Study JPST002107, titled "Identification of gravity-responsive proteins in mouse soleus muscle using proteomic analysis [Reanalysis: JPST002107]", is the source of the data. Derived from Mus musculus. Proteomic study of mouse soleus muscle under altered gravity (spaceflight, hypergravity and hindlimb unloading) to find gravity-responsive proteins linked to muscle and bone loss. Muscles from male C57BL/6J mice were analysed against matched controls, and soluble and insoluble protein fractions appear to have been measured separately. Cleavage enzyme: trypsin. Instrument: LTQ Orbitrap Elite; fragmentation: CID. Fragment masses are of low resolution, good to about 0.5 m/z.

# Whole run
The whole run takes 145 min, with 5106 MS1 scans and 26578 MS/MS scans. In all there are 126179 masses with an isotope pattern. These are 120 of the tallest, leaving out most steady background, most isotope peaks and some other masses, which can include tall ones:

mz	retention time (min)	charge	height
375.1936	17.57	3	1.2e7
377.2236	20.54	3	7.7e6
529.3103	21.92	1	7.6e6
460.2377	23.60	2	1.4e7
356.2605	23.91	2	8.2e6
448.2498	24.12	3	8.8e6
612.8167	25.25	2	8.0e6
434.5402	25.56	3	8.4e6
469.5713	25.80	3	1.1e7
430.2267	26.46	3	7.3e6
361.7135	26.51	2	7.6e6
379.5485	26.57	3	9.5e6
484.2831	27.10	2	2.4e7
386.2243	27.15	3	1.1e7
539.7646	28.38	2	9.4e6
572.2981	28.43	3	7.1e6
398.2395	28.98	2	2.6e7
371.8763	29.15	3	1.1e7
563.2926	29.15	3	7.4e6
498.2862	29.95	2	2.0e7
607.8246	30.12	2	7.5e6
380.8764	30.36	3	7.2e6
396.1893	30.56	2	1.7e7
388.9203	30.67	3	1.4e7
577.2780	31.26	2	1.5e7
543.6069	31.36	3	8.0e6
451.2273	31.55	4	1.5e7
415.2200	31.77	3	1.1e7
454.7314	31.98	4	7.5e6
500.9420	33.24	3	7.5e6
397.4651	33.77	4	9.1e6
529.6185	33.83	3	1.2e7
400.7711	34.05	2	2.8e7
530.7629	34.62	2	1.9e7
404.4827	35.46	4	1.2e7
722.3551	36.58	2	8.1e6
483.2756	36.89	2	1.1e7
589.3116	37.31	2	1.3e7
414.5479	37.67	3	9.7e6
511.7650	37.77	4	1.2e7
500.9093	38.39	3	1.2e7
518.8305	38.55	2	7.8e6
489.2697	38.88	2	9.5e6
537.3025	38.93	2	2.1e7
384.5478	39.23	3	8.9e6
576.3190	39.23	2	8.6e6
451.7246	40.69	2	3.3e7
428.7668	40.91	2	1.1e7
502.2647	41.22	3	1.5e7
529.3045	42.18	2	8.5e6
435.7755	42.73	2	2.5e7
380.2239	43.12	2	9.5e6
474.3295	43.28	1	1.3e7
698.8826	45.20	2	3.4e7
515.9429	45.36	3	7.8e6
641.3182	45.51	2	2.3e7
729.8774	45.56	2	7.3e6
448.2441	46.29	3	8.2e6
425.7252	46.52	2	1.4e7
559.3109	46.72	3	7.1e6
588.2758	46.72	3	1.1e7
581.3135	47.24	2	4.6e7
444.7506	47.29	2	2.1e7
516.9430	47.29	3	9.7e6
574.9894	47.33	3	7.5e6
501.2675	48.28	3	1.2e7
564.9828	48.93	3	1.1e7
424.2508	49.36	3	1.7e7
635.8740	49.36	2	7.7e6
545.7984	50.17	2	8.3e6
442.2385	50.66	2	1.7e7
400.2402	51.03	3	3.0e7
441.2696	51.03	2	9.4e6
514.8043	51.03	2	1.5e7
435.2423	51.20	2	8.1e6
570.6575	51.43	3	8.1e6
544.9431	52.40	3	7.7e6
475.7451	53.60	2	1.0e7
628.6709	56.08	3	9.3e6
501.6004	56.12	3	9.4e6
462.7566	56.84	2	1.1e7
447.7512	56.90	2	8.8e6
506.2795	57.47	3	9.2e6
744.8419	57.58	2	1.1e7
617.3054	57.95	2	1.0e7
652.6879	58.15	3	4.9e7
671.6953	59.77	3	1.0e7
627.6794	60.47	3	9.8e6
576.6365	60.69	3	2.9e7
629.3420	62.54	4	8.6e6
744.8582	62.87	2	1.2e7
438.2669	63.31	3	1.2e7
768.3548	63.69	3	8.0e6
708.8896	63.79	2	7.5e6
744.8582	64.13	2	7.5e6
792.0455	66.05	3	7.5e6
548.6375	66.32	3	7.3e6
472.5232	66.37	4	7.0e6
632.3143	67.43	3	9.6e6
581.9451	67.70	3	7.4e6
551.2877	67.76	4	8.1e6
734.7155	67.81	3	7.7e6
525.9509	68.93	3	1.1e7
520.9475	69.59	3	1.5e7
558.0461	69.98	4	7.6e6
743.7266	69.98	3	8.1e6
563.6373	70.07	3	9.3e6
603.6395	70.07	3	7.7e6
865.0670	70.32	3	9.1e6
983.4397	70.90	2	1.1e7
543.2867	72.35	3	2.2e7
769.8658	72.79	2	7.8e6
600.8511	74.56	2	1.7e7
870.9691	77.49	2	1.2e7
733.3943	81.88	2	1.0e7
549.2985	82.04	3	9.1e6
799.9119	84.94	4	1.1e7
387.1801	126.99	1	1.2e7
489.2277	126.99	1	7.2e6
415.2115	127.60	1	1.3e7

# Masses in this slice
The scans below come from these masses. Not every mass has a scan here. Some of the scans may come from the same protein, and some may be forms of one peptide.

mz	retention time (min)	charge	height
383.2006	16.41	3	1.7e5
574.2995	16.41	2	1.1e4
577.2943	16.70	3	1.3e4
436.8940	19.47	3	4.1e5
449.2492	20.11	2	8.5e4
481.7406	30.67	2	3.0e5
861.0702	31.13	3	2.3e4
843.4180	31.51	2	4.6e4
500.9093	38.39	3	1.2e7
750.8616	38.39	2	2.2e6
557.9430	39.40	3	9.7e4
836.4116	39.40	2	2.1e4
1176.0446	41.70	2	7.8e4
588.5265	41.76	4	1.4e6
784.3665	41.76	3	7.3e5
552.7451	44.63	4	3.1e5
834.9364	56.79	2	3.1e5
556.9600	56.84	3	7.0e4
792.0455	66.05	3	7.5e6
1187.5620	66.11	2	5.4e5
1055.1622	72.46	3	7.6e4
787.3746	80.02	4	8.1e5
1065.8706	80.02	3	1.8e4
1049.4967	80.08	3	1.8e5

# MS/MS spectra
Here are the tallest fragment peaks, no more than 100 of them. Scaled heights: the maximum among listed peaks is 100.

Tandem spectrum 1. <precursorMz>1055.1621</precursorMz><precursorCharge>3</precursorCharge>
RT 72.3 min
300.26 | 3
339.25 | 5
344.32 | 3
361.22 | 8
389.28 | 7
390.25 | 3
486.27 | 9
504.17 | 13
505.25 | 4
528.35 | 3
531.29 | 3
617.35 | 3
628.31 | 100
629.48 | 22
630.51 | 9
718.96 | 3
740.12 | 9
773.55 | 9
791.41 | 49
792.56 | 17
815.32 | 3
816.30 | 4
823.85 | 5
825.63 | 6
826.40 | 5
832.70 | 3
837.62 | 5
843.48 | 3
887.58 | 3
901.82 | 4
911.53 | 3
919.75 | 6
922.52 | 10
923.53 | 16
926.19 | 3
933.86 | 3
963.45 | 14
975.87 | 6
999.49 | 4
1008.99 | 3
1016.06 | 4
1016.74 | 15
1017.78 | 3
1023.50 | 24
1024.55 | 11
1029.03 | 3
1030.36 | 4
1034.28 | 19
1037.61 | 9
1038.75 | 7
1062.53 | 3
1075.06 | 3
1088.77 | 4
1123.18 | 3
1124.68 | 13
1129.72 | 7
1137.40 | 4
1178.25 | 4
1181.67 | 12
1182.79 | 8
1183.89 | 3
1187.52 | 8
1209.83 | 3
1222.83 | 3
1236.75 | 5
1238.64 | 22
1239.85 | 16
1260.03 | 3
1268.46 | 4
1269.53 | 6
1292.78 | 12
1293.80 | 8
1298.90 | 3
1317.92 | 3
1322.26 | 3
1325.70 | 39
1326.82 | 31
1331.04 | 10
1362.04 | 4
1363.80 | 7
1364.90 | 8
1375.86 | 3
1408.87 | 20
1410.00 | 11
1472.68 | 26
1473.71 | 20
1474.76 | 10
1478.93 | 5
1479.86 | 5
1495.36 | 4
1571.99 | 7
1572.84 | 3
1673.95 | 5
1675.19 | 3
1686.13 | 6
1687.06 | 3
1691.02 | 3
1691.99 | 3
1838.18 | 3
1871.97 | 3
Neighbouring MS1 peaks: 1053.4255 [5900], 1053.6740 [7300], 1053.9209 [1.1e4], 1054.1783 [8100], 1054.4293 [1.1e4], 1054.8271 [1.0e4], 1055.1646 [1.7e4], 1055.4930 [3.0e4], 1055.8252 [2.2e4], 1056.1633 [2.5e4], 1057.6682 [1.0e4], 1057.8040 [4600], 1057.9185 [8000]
Identified fragments: 531.29 is y5, 628.31 is y6, 791.41 is y7, 922.52 is y8, 1023.50 is y9, 1124.68 is y10, 1181.67 is y11, 1238.64 is y12, 1325.70 is y13, 1472.68 is y14, 843.48 is y16^2, 1331.04 is y24^2, 389.28 is b3, 504.17 is b4, 617.35 is b5, 740.12 is b12^2, 963.45 is b16^2, 1187.52 is b21^2, 1495.36 is b27^2, 486.27 is b4-H2O, 999.49 is b8-H2O, 505.25 is b4 isotope, 629.48 is y6 isotope, 792.56 is y7 isotope, 1024.55 is y9 isotope, 1182.79 is y11 isotope, 1326.82 is y13 isotope, 1473.71 is y14 isotope
Proposed sequence: C[+57.0215]DIDIR[+0.9840]KDLYANNVM[+15.9949]SGGTTMYPGIADR, favoured, 65%; alternatively C[+57.0215]DIDIRKDLYAN[+0.9840]NVM[+15.9949]SGGTTMYPGIADR, outside chance, 30%
From: Actin, alpha skeletal muscle (Acta1, P68134)

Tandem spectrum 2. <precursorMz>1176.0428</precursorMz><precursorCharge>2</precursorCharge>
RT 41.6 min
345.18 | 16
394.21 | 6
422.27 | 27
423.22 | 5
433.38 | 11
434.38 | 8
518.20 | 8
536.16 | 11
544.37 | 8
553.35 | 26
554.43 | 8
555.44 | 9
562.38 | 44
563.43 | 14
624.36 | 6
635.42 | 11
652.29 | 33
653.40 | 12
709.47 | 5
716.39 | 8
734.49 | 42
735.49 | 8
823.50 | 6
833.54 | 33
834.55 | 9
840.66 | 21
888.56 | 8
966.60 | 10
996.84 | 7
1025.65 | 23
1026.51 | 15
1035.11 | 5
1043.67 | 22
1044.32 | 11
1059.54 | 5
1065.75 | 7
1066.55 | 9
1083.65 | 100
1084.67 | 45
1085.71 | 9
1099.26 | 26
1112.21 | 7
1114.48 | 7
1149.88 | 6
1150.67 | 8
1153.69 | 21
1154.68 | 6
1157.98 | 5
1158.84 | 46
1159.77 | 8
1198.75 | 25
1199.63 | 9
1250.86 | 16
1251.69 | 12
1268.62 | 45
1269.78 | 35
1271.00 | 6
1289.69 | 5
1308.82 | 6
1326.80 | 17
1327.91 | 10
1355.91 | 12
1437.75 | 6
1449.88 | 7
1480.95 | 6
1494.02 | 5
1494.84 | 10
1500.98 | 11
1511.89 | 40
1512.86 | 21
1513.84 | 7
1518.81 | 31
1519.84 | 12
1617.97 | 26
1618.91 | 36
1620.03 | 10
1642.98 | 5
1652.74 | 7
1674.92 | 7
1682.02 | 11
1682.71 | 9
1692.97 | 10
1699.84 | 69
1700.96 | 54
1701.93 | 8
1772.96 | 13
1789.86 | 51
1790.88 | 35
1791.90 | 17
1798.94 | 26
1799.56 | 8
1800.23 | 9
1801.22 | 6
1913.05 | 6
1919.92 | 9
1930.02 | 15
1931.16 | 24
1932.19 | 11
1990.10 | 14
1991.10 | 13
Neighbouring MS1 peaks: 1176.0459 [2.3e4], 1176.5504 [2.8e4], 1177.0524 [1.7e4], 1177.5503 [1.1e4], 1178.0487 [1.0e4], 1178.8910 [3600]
Identified fragments: 433.38 is y4, 562.38 is y5, 734.49 is y7, 833.54 is y8, 1083.65 is y10, 1198.75 is y11, 1326.80 is y12, 1511.89 is y14, 1642.98 is y15, 1699.84 is y16, 1798.94 is y17, 1930.02 is y18, 1043.67 is y20^2, 422.27 is b4, 553.35 is b5, 652.29 is b6, 709.47 is b7, 840.66 is b8, 1025.65 is b10, 1153.69 is b11, 1268.62 is b12, 1518.81 is b14, 1617.97 is b15, 1674.92 is b16, 1789.86 is b17, 1990.10 is b19, 1059.54 is b20^2, 544.37 is y5-H2O, 716.39 is y7-H2O, 1066.55 is y10-NH3, 1308.82 is y12-H2O, 1437.75 is y13-NH3, 1494.84 is y14-NH3, 1913.05 is y18-NH3, 635.42 is b6-NH3, 823.50 is b8-NH3, 1772.96 is b17-NH3, 394.21 is a4, 624.36 is a6, 423.22 is b4 isotope, 554.43 is b5 isotope, 563.43 is y5 isotope, 653.40 is b6 isotope, 735.49 is y7 isotope, 834.55 is y8 isotope, 1026.51 is b10 isotope, 1084.67 is y10 isotope, 1154.68 is b11 isotope, 1199.63 is y11 isotope, 1269.78 is b12 isotope, 1327.91 is y12 isotope, 1512.86 is y14 isotope, 1519.84 is b14 isotope, 1700.96 is y16 isotope, 1790.88 is b17 isotope, 1991.10 is b19 isotope
Proposed sequence: HQGVMVGMGQKDSYVGDEAQSK, secure, 99%
From: Actin, alpha skeletal muscle (Acta1, P68134) (or a close relative)

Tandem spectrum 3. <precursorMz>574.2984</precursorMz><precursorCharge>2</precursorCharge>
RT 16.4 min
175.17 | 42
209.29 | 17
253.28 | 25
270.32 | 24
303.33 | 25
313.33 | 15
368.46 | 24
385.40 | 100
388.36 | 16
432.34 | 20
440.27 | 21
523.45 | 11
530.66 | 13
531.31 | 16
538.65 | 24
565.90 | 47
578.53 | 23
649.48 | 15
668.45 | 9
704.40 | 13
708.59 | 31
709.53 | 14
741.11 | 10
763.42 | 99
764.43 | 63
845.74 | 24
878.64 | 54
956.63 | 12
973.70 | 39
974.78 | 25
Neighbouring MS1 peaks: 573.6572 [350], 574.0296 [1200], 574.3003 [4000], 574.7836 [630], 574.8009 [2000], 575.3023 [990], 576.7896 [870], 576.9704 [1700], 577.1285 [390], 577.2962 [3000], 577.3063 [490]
Identified fragments: 175.17 is y1, 303.33 is y2, 440.27 is y3, 763.42 is y5, 878.64 is y6, 270.32 is b2, 385.40 is b3, 708.59 is b5, 845.74 is b6, 973.70 is b7, 253.28 is b2-NH3, 368.46 is b3-NH3, 956.63 is b7-NH3, 709.53 is b5 isotope, 764.43 is y5 isotope, 974.78 is b7 isotope
Proposed sequence: LRDWHHQR, secure, 99%
From: Isoform 2 of PDZ and LIM domain protein 7 (Pdlim7, Q3TJD7-2)

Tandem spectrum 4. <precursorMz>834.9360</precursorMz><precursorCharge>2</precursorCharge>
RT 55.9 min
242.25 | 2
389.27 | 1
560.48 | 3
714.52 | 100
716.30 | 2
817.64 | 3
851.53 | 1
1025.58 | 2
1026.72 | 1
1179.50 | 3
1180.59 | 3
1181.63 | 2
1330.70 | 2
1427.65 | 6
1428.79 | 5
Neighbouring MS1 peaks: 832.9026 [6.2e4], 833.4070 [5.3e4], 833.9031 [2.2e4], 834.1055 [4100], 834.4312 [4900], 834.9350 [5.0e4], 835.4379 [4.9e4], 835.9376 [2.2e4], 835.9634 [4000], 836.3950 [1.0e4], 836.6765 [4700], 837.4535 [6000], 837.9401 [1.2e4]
Identified fragments: 560.48 is y5, 851.53 is y8, 1427.65 is y14, 714.52 is y14^2, 242.25 is b2, 1428.79 is y14 isotope
Proposed sequence: LQPPGPEVSGFPSQTK, probable, 85%; alternatively anything else, outside chance, 15%
From: Myotilin (Myot, Q9JIF9)

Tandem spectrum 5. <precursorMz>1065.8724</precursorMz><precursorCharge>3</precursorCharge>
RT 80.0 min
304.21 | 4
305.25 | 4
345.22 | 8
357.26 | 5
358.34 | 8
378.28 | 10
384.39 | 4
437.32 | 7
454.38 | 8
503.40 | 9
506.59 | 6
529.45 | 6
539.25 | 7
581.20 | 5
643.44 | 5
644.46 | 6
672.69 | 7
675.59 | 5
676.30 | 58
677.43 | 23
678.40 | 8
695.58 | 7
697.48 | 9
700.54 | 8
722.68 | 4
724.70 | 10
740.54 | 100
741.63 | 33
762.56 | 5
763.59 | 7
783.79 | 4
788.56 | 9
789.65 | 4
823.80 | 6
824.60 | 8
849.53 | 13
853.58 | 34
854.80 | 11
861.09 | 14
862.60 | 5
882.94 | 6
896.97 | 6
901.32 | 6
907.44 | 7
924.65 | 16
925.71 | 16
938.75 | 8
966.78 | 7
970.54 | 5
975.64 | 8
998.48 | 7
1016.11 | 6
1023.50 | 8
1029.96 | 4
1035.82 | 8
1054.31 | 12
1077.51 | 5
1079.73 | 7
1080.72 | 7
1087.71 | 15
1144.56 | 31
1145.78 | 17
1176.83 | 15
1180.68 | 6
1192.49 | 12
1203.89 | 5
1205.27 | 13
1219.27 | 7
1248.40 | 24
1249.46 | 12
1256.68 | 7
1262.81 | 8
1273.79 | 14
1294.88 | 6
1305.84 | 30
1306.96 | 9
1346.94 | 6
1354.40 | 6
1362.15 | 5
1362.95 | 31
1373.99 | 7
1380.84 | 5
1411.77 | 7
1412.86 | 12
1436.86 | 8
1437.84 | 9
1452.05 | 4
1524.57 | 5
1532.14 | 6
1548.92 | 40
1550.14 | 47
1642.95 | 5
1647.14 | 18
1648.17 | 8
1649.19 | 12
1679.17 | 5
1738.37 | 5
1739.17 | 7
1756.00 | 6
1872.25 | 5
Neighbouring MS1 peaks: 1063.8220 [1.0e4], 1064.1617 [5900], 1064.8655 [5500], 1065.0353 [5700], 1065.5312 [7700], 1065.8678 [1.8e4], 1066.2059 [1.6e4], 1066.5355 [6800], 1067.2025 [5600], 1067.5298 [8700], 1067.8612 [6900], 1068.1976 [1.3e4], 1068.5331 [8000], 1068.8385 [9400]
Identified fragments: 506.59 is y4, 643.44 is y5, 740.54 is y6, 853.58 is y7, 924.65 is y8, 1087.71 is y9, 1144.56 is y10, 1273.79 is y11, 1436.86 is y12, 1550.14 is y13, 1176.83 is y21^2, 1205.27 is y22^2, 1305.84 is y24^2, 1362.95 is y25^2, 700.54 is b7, 1437.84 is b28^2, 304.21 is y2-H2O, 454.38 is b5-H2O, 1647.14 is y14 or b17, 741.63 is y6 isotope
Proposed sequence: TTGIVLDSGDGVTHN[-17.0265]VPIYEGYALPHAIM[+15.9949]R, outside chance, 35%; alternatively anything else, favoured, 65%
From: Actin, alpha skeletal muscle (Acta1, P68134) (or a close relative), if the peptide is right

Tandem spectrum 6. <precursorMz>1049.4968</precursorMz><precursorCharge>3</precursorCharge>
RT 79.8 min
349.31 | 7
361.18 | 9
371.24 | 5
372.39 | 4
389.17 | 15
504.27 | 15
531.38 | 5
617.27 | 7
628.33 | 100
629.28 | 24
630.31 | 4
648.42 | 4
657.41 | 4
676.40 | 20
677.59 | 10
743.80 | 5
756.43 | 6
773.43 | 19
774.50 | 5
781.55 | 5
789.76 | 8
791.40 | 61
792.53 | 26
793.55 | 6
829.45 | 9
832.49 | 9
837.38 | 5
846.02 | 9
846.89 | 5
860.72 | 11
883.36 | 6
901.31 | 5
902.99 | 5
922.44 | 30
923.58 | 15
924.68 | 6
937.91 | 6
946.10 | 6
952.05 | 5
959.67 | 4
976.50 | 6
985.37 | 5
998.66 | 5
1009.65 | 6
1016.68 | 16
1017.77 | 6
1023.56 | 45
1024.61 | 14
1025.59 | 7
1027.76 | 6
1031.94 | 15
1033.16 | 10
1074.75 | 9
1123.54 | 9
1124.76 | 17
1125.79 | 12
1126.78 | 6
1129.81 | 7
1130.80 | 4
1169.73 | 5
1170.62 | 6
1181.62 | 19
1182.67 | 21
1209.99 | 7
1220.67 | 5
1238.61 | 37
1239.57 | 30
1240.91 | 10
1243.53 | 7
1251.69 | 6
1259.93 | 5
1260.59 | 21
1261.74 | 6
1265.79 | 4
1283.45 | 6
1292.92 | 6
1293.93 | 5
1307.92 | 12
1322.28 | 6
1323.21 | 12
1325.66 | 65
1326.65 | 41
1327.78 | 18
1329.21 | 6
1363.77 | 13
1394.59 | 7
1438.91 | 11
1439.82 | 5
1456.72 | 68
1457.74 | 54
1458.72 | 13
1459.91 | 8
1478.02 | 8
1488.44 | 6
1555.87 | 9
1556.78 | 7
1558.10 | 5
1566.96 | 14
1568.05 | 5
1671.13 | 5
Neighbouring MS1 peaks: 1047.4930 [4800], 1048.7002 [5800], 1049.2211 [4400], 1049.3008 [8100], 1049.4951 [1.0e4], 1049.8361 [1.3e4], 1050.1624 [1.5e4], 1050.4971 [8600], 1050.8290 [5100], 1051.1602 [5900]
Identified fragments: 531.38 is y5, 628.33 is y6, 791.40 is y7, 922.44 is y8, 1023.56 is y9, 1124.76 is y10, 1181.62 is y11, 1238.61 is y12, 1325.66 is y13, 1456.72 is y14, 1555.87 is y15, 1009.65 is y19^2, 1123.54 is y21^2, 1265.79 is y23^2, 1322.28 is y24^2, 389.17 is b3, 504.27 is b4, 617.27 is b5, 773.43 is b6, 1016.68 is b8, 1363.77 is b11, 846.02 is b14^2, 1220.67 is y12-H2O, 371.24 is b3-H2O, 756.43 is b6-NH3, 361.18 is y3 or a3, 629.28 is y6 isotope, 792.53 is y7 isotope, 923.58 is y8 isotope, 1017.77 is b8 isotope, 1024.61 is y9 isotope, 1125.79 is y10 isotope, 1239.57 is y12 isotope, 1326.65 is y13 isotope, 1457.74 is y14 isotope, 1556.78 is y15 isotope
Proposed sequence: C[+57.0215]DIDIRKDLYANNVMSGGTTMYPGIADR, secure, 99%
From: Actin, alpha skeletal muscle (Acta1, P68134)

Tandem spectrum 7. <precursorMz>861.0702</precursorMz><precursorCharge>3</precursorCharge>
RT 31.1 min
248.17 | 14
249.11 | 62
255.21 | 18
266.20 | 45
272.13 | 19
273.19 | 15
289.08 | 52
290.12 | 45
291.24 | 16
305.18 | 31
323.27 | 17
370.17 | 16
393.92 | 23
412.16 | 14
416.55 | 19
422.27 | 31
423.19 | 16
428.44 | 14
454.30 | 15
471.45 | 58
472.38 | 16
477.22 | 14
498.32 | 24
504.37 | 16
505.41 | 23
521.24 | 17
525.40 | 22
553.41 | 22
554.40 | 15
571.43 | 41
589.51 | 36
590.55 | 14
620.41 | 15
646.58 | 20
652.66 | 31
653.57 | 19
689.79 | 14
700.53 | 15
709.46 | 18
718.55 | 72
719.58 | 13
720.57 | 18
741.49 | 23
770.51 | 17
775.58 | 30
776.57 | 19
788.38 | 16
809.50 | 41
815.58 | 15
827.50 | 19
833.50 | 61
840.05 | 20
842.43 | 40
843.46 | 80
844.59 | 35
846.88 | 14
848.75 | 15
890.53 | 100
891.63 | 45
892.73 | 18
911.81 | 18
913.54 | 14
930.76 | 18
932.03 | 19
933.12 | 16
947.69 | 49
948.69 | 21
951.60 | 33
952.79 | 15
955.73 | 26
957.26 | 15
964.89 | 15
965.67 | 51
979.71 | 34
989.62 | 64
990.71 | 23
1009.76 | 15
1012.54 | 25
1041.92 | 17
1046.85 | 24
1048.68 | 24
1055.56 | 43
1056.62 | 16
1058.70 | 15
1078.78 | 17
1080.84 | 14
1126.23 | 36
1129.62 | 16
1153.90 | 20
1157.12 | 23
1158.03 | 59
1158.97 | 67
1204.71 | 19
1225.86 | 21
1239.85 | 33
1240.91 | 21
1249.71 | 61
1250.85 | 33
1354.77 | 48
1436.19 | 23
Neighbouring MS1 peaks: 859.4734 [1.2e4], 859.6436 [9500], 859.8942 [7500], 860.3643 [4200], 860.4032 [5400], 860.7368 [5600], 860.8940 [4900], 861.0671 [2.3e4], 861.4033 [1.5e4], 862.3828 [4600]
Against scan 2, the neutral mass is about 230.12 Da heavier. Recurring here: that scan's b4, b5 and b7. Moved by the same mass, divided by the ion's charge: scan 2's y20^2 to 1158.97 (y21^2 here).
Identified fragments: 589.51 is y5, 718.55 is y6, 833.50 is y7, 890.53 is y8, 989.62 is y9, 1239.85 is y11, 620.41 is y11^2, 1354.77 is y12, 965.67 is y17^2, 1080.84 is y19^2, 1158.97 is y21^2, 266.20 is b2, 323.27 is b3, 422.27 is b4, 553.41 is b5, 709.46 is b7, 913.54 is b9, 248.17 is b2-H2O, 525.40 is a5, 815.58 is y22^3 or y7-H2O, 590.55 is y5 isotope, 719.58 is y6 isotope, 891.63 is y8 isotope, 990.71 is y9 isotope, 1240.91 is y11 isotope
Proposed sequence: HQGVMVGM[+15.9949]GQK[+58.0055]DSYVGDEAQSKR, favoured, 70%; alternatively anything else, outside chance, 30%
From: Actin, alpha skeletal muscle (Acta1, P68134) (or a close relative), if the peptide is right

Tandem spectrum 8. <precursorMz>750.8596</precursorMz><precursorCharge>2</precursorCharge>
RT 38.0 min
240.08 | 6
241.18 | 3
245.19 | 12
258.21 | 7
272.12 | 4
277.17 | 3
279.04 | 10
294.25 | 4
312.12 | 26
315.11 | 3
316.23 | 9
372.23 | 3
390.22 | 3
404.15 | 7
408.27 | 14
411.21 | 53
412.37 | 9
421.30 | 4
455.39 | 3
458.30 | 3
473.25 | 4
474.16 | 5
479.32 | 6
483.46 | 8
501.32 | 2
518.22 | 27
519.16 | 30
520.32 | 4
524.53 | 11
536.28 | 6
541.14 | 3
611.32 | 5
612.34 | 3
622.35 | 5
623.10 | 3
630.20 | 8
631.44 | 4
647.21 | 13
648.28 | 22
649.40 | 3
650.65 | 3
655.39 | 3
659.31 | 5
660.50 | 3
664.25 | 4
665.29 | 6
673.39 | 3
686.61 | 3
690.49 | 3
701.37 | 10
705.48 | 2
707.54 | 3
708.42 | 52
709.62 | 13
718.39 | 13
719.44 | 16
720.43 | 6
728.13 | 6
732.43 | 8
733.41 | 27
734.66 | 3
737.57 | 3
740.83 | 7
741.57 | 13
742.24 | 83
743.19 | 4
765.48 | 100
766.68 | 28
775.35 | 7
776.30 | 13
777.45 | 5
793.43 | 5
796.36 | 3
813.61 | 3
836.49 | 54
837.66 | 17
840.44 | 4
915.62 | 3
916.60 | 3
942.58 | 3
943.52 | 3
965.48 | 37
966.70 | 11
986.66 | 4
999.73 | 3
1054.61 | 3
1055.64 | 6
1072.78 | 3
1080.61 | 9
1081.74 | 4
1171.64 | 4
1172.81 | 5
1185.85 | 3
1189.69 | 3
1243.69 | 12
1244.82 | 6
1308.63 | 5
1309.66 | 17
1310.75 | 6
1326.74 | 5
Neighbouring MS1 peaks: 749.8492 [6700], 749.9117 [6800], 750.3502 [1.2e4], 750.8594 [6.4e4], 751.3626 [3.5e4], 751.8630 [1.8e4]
Identified fragments: 312.12 is y2, 411.21 is y3, 524.53 is y4, 611.32 is y5, 708.42 is y6, 765.48 is y7, 836.49 is y8, 965.48 is y9, 483.46 is y9^2, 1080.61 is y10, 1243.69 is y11, 622.35 is y11^2, 258.21 is b2, 421.30 is b3, 536.28 is b4, 665.29 is b5, 793.43 is b7, 1189.69 is b11, 1326.74 is b12, 294.25 is y2-H2O, 690.49 is y6-H2O, 240.08 is b2-H2O, 404.15 is b3-NH3, 518.22 is b4-H2O, 519.16 is b4-NH3, 647.21 is b5-H2O, 648.28 is b5-NH3, 775.35 is b7-H2O, 776.30 is b7-NH3, 1308.63 is b12-H2O, 1309.66 is b12-NH3, 742.24 is p-H2O^2, 412.37 is y3 isotope, 520.32 is b4-NH3 isotope, 649.40 is b5-NH3 isotope, 709.62 is y6 isotope, 766.68 is y7 isotope, 777.45 is b7-NH3 isotope, 837.66 is y8 isotope, 1081.74 is y10 isotope, 1244.82 is y11 isotope, 1310.75 is b12-NH3 isotope
Proposed sequence: QEYDEAGPSIVHR, secure, 99%
From: Actin, alpha skeletal muscle (Acta1, P68134) (or a close relative)

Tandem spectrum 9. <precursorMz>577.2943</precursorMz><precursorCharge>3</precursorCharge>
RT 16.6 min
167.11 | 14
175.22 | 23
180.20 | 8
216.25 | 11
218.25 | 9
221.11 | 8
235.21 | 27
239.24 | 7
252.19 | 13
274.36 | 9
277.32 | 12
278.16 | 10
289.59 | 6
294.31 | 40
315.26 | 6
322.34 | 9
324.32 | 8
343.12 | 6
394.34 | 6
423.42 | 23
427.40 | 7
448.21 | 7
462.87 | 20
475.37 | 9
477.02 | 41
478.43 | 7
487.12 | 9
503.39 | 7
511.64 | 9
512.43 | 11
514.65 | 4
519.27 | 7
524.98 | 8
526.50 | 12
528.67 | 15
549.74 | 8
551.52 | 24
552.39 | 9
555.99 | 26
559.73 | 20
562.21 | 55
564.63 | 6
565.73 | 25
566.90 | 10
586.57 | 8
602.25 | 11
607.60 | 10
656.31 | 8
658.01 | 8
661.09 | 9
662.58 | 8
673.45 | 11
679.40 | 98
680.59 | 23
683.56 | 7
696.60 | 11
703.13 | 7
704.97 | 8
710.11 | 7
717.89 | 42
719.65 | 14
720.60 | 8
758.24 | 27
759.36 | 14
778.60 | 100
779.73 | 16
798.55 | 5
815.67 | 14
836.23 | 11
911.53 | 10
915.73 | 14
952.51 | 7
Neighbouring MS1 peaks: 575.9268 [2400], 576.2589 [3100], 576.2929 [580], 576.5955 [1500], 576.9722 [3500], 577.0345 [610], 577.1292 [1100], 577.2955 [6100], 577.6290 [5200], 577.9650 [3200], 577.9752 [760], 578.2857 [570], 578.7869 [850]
Identified fragments: 175.22 is y1, 322.34 is y2, 423.42 is y3, 679.40 is y5, 487.12 is y7^2, 602.25 is y9^2, 294.31 is b2, 315.26 is b5^2, 952.51 is b7, 477.02 is b7^2, 526.50 is b8^2, 704.97 is b11^2, 710.11 is y11-H2O^2, 277.32 is b2-NH3, 551.52 is y4 or y8^2, 778.60 is y6 or b12^2, 680.59 is y5 isotope
Proposed sequence: RHPHTEH[+57.0215]VQQTFR, uncertain, 50%; alternatively RHPHTE[+57.0215]HVQQTFR, outside chance, 20%; alternatively anything else, outside chance, 30%
From: Heat shock protein beta-7 (Hspb7, P35385), if the peptide is right

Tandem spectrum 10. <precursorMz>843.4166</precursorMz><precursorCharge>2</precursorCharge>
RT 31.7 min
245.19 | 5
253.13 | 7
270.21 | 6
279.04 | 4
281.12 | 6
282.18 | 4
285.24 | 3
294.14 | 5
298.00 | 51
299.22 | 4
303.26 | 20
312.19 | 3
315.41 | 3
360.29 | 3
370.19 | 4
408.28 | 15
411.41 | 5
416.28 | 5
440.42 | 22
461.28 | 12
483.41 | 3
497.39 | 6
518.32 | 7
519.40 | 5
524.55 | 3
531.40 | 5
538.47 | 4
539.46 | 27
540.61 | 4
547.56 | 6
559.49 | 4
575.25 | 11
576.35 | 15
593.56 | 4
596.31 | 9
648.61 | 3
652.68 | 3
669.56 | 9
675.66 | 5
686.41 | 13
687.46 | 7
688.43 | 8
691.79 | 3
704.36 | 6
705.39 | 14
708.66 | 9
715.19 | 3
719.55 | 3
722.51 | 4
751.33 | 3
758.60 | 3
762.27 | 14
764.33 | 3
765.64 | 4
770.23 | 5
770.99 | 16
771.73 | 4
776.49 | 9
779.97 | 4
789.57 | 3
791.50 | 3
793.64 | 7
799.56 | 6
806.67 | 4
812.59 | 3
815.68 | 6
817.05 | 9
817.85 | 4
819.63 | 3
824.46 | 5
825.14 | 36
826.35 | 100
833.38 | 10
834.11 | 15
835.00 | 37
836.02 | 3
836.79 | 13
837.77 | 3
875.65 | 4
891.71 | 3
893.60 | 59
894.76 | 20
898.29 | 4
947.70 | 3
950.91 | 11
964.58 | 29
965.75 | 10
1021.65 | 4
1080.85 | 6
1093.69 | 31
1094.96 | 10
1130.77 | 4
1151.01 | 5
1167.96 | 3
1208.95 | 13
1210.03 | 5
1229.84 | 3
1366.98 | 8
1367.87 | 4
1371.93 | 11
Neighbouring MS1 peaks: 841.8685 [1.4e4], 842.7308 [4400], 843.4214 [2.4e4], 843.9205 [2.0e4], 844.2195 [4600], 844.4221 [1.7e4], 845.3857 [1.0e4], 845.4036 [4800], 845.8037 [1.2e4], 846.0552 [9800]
Identified fragments: 303.26 is y2, 440.42 is y3, 539.46 is y4, 652.68 is y5, 836.79 is y7, 893.60 is y8, 964.58 is y9, 1093.69 is y10, 1208.95 is y11, 1371.93 is y12, 686.41 is y12^2, 315.41 is b2, 819.63 is y7-NH3, 875.65 is y8-H2O, 461.28 is b3-NH3, 575.25 is b4-H2O, 576.35 is b4-NH3, 704.36 is b5-H2O, 705.39 is b5-NH3, 776.49 is b6-NH3, 833.38 is b7-NH3, 540.61 is y4 isotope, 837.77 is y7 isotope, 894.76 is y8 isotope, 965.75 is y9 isotope, 1210.03 is y11 isotope
Proposed sequence: QE[+57.0215]YDEAGPSIVHRK, uncertain, 55%; alternatively [+57.0215]-QEYDEAGPSIVHRK, outside chance, 20%; alternatively anything else, outside chance, 25%
From: Actin, alpha skeletal muscle (Acta1, P68134) (or a close relative), if the peptide is right

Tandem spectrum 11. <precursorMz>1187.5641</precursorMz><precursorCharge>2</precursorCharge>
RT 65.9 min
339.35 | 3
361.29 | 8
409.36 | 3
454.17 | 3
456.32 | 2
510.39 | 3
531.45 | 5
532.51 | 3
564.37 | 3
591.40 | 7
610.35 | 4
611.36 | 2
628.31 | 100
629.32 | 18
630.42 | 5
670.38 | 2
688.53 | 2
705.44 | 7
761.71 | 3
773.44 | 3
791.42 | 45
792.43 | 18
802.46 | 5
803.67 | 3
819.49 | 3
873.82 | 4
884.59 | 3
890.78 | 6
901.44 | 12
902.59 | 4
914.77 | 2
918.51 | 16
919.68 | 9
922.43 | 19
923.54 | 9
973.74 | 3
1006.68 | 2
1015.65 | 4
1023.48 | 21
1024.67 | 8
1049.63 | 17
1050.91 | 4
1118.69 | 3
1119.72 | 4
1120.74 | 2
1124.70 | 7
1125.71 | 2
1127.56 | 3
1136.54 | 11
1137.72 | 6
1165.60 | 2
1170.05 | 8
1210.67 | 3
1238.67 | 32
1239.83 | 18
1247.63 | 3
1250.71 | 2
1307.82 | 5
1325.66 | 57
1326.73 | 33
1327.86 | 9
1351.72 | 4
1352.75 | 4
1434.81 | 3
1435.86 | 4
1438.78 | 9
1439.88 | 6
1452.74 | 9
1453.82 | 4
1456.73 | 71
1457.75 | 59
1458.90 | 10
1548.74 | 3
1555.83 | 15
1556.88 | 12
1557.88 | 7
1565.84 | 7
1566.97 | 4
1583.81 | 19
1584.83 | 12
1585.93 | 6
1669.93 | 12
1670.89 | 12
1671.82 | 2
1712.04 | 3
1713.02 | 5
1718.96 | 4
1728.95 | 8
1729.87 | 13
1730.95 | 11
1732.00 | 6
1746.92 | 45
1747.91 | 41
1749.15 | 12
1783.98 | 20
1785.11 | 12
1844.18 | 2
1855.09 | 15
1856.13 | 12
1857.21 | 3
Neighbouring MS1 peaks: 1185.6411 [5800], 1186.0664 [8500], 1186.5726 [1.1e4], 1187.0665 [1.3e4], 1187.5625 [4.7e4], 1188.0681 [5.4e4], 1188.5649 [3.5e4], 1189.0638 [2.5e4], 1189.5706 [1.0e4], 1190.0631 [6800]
Against scan 6, this peptide measures about 772.35 Da lighter. Shared peaks include scan 6's y7, y8, y9, y10, y12, y13, y14 and y15. Moved by the same mass: that scan's b11 to 591.40 (b5 here).
Identified fragments: 361.29 is y3, 531.45 is y5, 628.31 is y6, 791.42 is y7, 922.43 is y8, 1023.48 is y9, 1124.70 is y10, 1238.67 is y12, 1325.66 is y13, 1456.73 is y14, 1555.83 is y15, 1669.93 is y16, 1783.98 is y17, 1855.09 is y18, 591.40 is b5, 705.44 is b6, 819.49 is b7, 918.51 is b8, 1049.63 is b9, 1136.54 is b10, 1250.71 is b12, 1351.72 is b13, 1452.74 is b14, 1583.81 is b15, 1746.92 is b16, 456.32 is y4-H2O, 610.35 is y6-H2O, 773.44 is y7-H2O, 1006.68 is y9-NH3, 1307.82 is y13-H2O, 1438.78 is y14-H2O, 339.35 is b3-H2O, 688.53 is b6-NH3, 802.46 is b7-NH3, 901.44 is b8-NH3, 1118.69 is b10-H2O, 1119.72 is b10-NH3, 1434.81 is b14-H2O, 1435.86 is b14-NH3, 1565.84 is b15-H2O, 1728.95 is b16-H2O, 1729.87 is b16-NH3, 1165.60 is a11, 629.32 is y6 isotope, 792.43 is y7 isotope, 902.59 is b8-NH3 isotope, 919.68 is b8 isotope, 923.54 is y8 isotope, 1024.67 is y9 isotope, 1120.74 is b10-NH3 isotope, 1125.71 is y10 isotope, 1137.72 is b10 isotope, 1239.83 is y12 isotope, 1326.73 is y13 isotope, 1439.88 is y14-H2O isotope, 1453.82 is b14 isotope, 1457.75 is y14 isotope, 1556.88 is y15 isotope, 1566.97 is b15-H2O isotope, 1584.83 is b15 isotope, 1670.89 is y16 isotope, 1730.95 is b16-NH3 isotope, 1747.91 is b16 isotope, 1785.11 is y17 isotope, 1856.13 is y18 isotope
Proposed sequence: KDLYANNVMSGGTTMYPGIADR, secure, 99%
From: Actin, alpha skeletal muscle (Acta1, P68134)

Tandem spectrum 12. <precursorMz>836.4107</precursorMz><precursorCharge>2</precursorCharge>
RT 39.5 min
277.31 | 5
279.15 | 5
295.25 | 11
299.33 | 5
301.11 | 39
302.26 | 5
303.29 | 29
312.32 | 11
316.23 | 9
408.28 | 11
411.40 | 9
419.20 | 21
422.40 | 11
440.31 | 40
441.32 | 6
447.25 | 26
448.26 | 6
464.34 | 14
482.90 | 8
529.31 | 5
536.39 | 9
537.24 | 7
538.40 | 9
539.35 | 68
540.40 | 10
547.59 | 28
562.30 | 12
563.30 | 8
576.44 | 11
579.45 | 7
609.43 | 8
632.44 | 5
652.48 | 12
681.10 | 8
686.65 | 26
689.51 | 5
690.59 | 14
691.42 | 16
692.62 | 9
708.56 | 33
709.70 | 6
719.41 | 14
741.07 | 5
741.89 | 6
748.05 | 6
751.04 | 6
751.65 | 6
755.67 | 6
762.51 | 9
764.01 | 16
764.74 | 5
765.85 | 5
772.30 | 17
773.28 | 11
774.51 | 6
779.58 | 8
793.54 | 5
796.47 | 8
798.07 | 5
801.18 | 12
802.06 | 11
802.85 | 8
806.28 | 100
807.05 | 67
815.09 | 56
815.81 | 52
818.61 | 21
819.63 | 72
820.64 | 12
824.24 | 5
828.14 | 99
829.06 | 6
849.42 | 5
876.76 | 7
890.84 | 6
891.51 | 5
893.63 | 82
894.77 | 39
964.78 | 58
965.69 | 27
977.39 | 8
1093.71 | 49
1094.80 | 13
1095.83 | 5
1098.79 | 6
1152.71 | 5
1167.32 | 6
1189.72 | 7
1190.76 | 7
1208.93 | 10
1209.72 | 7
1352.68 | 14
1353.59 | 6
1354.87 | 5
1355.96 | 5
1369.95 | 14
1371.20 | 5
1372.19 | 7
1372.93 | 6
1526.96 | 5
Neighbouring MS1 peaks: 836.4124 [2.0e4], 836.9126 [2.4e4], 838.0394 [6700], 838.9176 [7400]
Identified fragments: 303.29 is y2, 440.31 is y3, 539.35 is y4, 652.48 is y5, 893.63 is y8, 964.78 is y9, 482.90 is y9^2, 1093.71 is y10, 547.59 is y10^2, 1208.93 is y11, 686.65 is y12^2, 751.04 is y13^2, 301.11 is b2, 464.34 is b3, 579.45 is b4, 708.56 is b5, 422.40 is y3-H2O, 1190.76 is y11-H2O, 1354.87 is y12-NH3, 447.25 is b3-NH3, 562.30 is b4-NH3, 691.42 is b5-NH3, 762.51 is b6-NH3, 1352.68 is b12-NH3, 441.32 is y3 isotope, 448.26 is b3-NH3 isotope, 540.40 is y4 isotope, 692.62 is b5-NH3 isotope, 709.70 is b5 isotope, 894.77 is y8 isotope, 965.69 is y9 isotope, 1094.80 is y10 isotope, 1353.59 is b12-NH3 isotope
Proposed sequence: [+43.0058]-QEYDEAGPSIVHRK, probable, 90%
From: Actin, alpha skeletal muscle (Acta1, P68134) (or a close relative)

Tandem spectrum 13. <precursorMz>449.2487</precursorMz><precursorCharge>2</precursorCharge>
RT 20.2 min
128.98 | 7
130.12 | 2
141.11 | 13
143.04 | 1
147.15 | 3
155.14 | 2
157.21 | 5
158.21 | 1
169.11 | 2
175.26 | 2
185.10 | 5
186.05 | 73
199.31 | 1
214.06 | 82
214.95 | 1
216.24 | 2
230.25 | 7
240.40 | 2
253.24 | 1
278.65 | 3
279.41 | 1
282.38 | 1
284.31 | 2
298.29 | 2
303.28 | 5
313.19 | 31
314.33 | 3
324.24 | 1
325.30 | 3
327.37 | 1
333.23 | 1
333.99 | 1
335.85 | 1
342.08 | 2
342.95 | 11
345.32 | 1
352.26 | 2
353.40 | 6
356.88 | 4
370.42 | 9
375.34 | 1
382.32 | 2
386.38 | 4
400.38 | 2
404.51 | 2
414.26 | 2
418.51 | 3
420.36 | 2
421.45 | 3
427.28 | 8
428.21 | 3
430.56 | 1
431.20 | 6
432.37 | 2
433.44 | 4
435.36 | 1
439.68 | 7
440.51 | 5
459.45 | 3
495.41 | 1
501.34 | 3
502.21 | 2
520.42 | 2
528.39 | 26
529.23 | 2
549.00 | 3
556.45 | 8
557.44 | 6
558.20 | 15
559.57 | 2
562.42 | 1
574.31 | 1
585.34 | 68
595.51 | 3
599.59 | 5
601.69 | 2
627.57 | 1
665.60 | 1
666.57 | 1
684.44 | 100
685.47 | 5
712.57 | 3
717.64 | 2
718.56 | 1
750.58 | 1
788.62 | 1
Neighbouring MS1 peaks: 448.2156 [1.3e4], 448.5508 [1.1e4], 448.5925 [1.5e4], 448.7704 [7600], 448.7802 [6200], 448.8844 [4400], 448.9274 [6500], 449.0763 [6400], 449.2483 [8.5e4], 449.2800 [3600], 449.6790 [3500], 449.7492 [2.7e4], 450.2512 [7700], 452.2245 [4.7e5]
Identified fragments: 175.26 is y1, 303.28 is y3, 431.20 is y4, 528.39 is y5, 585.34 is y6, 684.44 is y7, 342.95 is y7^2, 214.06 is b2, 313.19 is b3, 370.42 is b4, 595.51 is b6, 157.21 is y1-H2O, 414.26 is y4-NH3, 186.05 is a2, 432.37 is y4 isotope, 529.23 is y5 isotope, 685.47 is y7 isotope
Proposed sequence: [+57.0215]-GVVGPQGAR, uncertain, 55%; alternatively anything else, uncertain, 45%
From: Collagen alpha-2(I) chain (Col1a2, Q01149), if the peptide is right

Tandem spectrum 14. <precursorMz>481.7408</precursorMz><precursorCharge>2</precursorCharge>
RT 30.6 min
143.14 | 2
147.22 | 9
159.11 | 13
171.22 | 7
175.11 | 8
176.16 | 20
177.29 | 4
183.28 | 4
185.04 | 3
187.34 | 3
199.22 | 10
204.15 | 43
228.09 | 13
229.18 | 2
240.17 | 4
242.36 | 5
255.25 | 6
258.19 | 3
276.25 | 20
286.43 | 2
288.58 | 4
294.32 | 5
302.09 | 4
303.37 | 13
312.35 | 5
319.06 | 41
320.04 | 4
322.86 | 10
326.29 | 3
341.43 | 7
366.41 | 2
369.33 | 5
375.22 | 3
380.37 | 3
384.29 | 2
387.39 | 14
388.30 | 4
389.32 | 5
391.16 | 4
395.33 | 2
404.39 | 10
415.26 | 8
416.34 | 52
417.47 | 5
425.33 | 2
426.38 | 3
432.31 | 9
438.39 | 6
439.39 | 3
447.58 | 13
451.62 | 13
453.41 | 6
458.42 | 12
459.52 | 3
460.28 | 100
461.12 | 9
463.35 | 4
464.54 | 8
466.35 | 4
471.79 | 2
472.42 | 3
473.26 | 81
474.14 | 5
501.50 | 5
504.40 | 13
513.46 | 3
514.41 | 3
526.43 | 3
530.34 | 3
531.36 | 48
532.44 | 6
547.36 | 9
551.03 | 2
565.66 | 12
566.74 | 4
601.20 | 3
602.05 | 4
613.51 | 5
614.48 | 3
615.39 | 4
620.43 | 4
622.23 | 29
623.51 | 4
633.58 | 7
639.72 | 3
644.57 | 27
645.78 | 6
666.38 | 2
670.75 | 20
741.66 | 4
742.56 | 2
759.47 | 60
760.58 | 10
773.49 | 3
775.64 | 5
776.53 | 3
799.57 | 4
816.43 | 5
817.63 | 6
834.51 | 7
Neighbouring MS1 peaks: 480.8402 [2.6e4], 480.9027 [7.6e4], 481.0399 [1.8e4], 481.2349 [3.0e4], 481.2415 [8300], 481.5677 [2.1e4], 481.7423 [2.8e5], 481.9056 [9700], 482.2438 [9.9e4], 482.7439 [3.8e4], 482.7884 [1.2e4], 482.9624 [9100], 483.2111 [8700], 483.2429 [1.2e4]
Identified fragments: 147.22 is y1, 303.37 is y2, 416.34 is y3, 531.36 is y4, 644.57 is y5, 322.86 is y5^2, 759.47 is y6, 204.15 is b1, 319.06 is b2, 432.31 is b3, 547.36 is b4, 816.43 is b6, 176.16 is a1, 417.47 is y3 isotope, 532.44 is y4 isotope, 760.58 is y6 isotope
Proposed sequence: [+43.0058]-C[+57.0215]DIDIRK, probable, 90%
From: Actin, alpha skeletal muscle (Acta1, P68134) (or a close relative)

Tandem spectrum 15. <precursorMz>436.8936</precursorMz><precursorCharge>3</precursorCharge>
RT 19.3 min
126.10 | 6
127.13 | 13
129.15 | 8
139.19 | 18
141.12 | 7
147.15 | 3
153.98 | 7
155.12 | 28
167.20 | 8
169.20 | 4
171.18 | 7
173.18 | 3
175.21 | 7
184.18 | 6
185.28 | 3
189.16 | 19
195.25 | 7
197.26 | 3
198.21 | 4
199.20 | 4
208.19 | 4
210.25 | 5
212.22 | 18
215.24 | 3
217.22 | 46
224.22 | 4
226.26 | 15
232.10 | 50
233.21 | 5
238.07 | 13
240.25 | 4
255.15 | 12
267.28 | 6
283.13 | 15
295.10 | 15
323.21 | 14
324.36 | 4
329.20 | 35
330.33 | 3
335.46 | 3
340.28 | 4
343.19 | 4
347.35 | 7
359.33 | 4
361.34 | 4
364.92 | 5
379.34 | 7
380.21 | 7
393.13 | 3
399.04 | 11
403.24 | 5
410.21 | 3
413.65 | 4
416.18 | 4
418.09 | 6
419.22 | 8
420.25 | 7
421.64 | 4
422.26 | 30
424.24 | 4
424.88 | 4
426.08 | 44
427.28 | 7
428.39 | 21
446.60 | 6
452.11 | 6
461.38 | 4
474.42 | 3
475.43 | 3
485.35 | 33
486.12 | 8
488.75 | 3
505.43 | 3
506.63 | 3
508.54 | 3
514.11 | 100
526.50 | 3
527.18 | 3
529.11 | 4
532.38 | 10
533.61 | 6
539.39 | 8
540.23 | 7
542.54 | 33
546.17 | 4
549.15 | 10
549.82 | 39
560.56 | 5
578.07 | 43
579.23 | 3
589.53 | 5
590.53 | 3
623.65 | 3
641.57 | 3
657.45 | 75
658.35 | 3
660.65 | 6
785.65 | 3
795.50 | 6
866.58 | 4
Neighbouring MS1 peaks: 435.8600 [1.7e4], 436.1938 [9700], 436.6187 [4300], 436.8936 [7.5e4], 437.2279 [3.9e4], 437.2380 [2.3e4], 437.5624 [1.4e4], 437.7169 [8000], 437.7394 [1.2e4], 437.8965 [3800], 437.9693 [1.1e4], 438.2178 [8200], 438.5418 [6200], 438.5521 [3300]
Identified fragments: 175.21 is y1, 232.10 is y2, 347.35 is y3, 532.38 is y4, 295.10 is y5^2, 514.11 is y10^2, 542.54 is y11^2, 578.07 is y12^2, 155.12 is b2, 226.26 is b3, 283.13 is b4, 127.13 is a2, 255.15 is a4
Proposed sequence: GPAGPSGPVGK[+57.0215]DGR, uncertain, 60%; alternatively [+57.0215]-GPAGPSGPVGKDGR, outside chance, 10%; alternatively anything else, outside chance, 30%
From: Collagen alpha-2(I) chain (Col1a2, Q01149), if the peptide is right

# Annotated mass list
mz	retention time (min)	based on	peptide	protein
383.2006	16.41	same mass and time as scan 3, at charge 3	LRDWHHQR	Pdlim7
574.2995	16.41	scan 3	LRDWHHQR	Pdlim7
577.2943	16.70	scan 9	RHPHTEH[+57.0215]VQQTFR (only a guess)	Hspb7, if the peptide is right
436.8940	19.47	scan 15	GPAGPSGPVGK[+57.0215]DGR (uncertain)	Col1a2, if the peptide is right
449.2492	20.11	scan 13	[+57.0215]-GVVGPQGAR (uncertain)	Col1a2, if the peptide is right
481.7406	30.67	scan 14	[+43.0058]-C[+57.0215]DIDIRK	Acta1 (or a close relative)
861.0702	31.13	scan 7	HQGVMVGM[+15.9949]GQK[+58.0055]DSYVGDEAQSKR (uncertain)	Acta1 (or a close relative), if the peptide is right
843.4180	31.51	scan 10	QE[+57.0215]YDEAGPSIVHRK (uncertain)	Acta1 (or a close relative), if the peptide is right
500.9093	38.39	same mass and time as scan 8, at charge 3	QEYDEAGPSIVHR	Acta1 (or a close relative)
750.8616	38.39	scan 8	QEYDEAGPSIVHR	Acta1 (or a close relative)
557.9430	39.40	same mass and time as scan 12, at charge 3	[+43.0058]-QEYDEAGPSIVHRK	Acta1 (or a close relative)
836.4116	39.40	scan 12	[+43.0058]-QEYDEAGPSIVHRK	Acta1 (or a close relative)
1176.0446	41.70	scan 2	HQGVMVGMGQKDSYVGDEAQSK	Acta1 (or a close relative)
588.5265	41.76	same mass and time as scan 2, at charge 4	HQGVMVGMGQKDSYVGDEAQSK	Acta1 (or a close relative)
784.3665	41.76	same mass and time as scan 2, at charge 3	HQGVMVGMGQKDSYVGDEAQSK	Acta1 (or a close relative)
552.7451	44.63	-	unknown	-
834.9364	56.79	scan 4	LQPPGPEVSGFPSQTK	Myot
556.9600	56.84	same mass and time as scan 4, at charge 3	LQPPGPEVSGFPSQTK	Myot
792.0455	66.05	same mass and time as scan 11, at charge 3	KDLYANNVMSGGTTMYPGIADR	Acta1
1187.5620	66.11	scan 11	KDLYANNVMSGGTTMYPGIADR	Acta1
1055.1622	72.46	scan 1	C[+57.0215]DIDIR[+0.9840]KDLYANNVM[+15.9949]SGGTTMYPGIADR (site uncertain)	Acta1
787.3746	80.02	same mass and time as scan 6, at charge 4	C[+57.0215]DIDIRKDLYANNVMSGGTTMYPGIADR	Acta1
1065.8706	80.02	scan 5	TTGIVLDSGDGVTHN[-17.0265]VPIYEGYALPHAIM[+15.9949]R (only a guess)	Acta1 (or a close relative), if the peptide is right
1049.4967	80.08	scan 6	C[+57.0215]DIDIRKDLYANNVMSGGTTMYPGIADR	Acta1

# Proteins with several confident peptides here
- Scans 1, 2, 6, 8, 11, 12 and 14: 6 peptides of Actin, alpha skeletal muscle (Acta1, P68134). These scans cover residues 42-63, 287-314 and 362-375 of its 377 residues. 4 of the peptides could also come from a close relative. Scans 5, 7 and 10 may belong here too.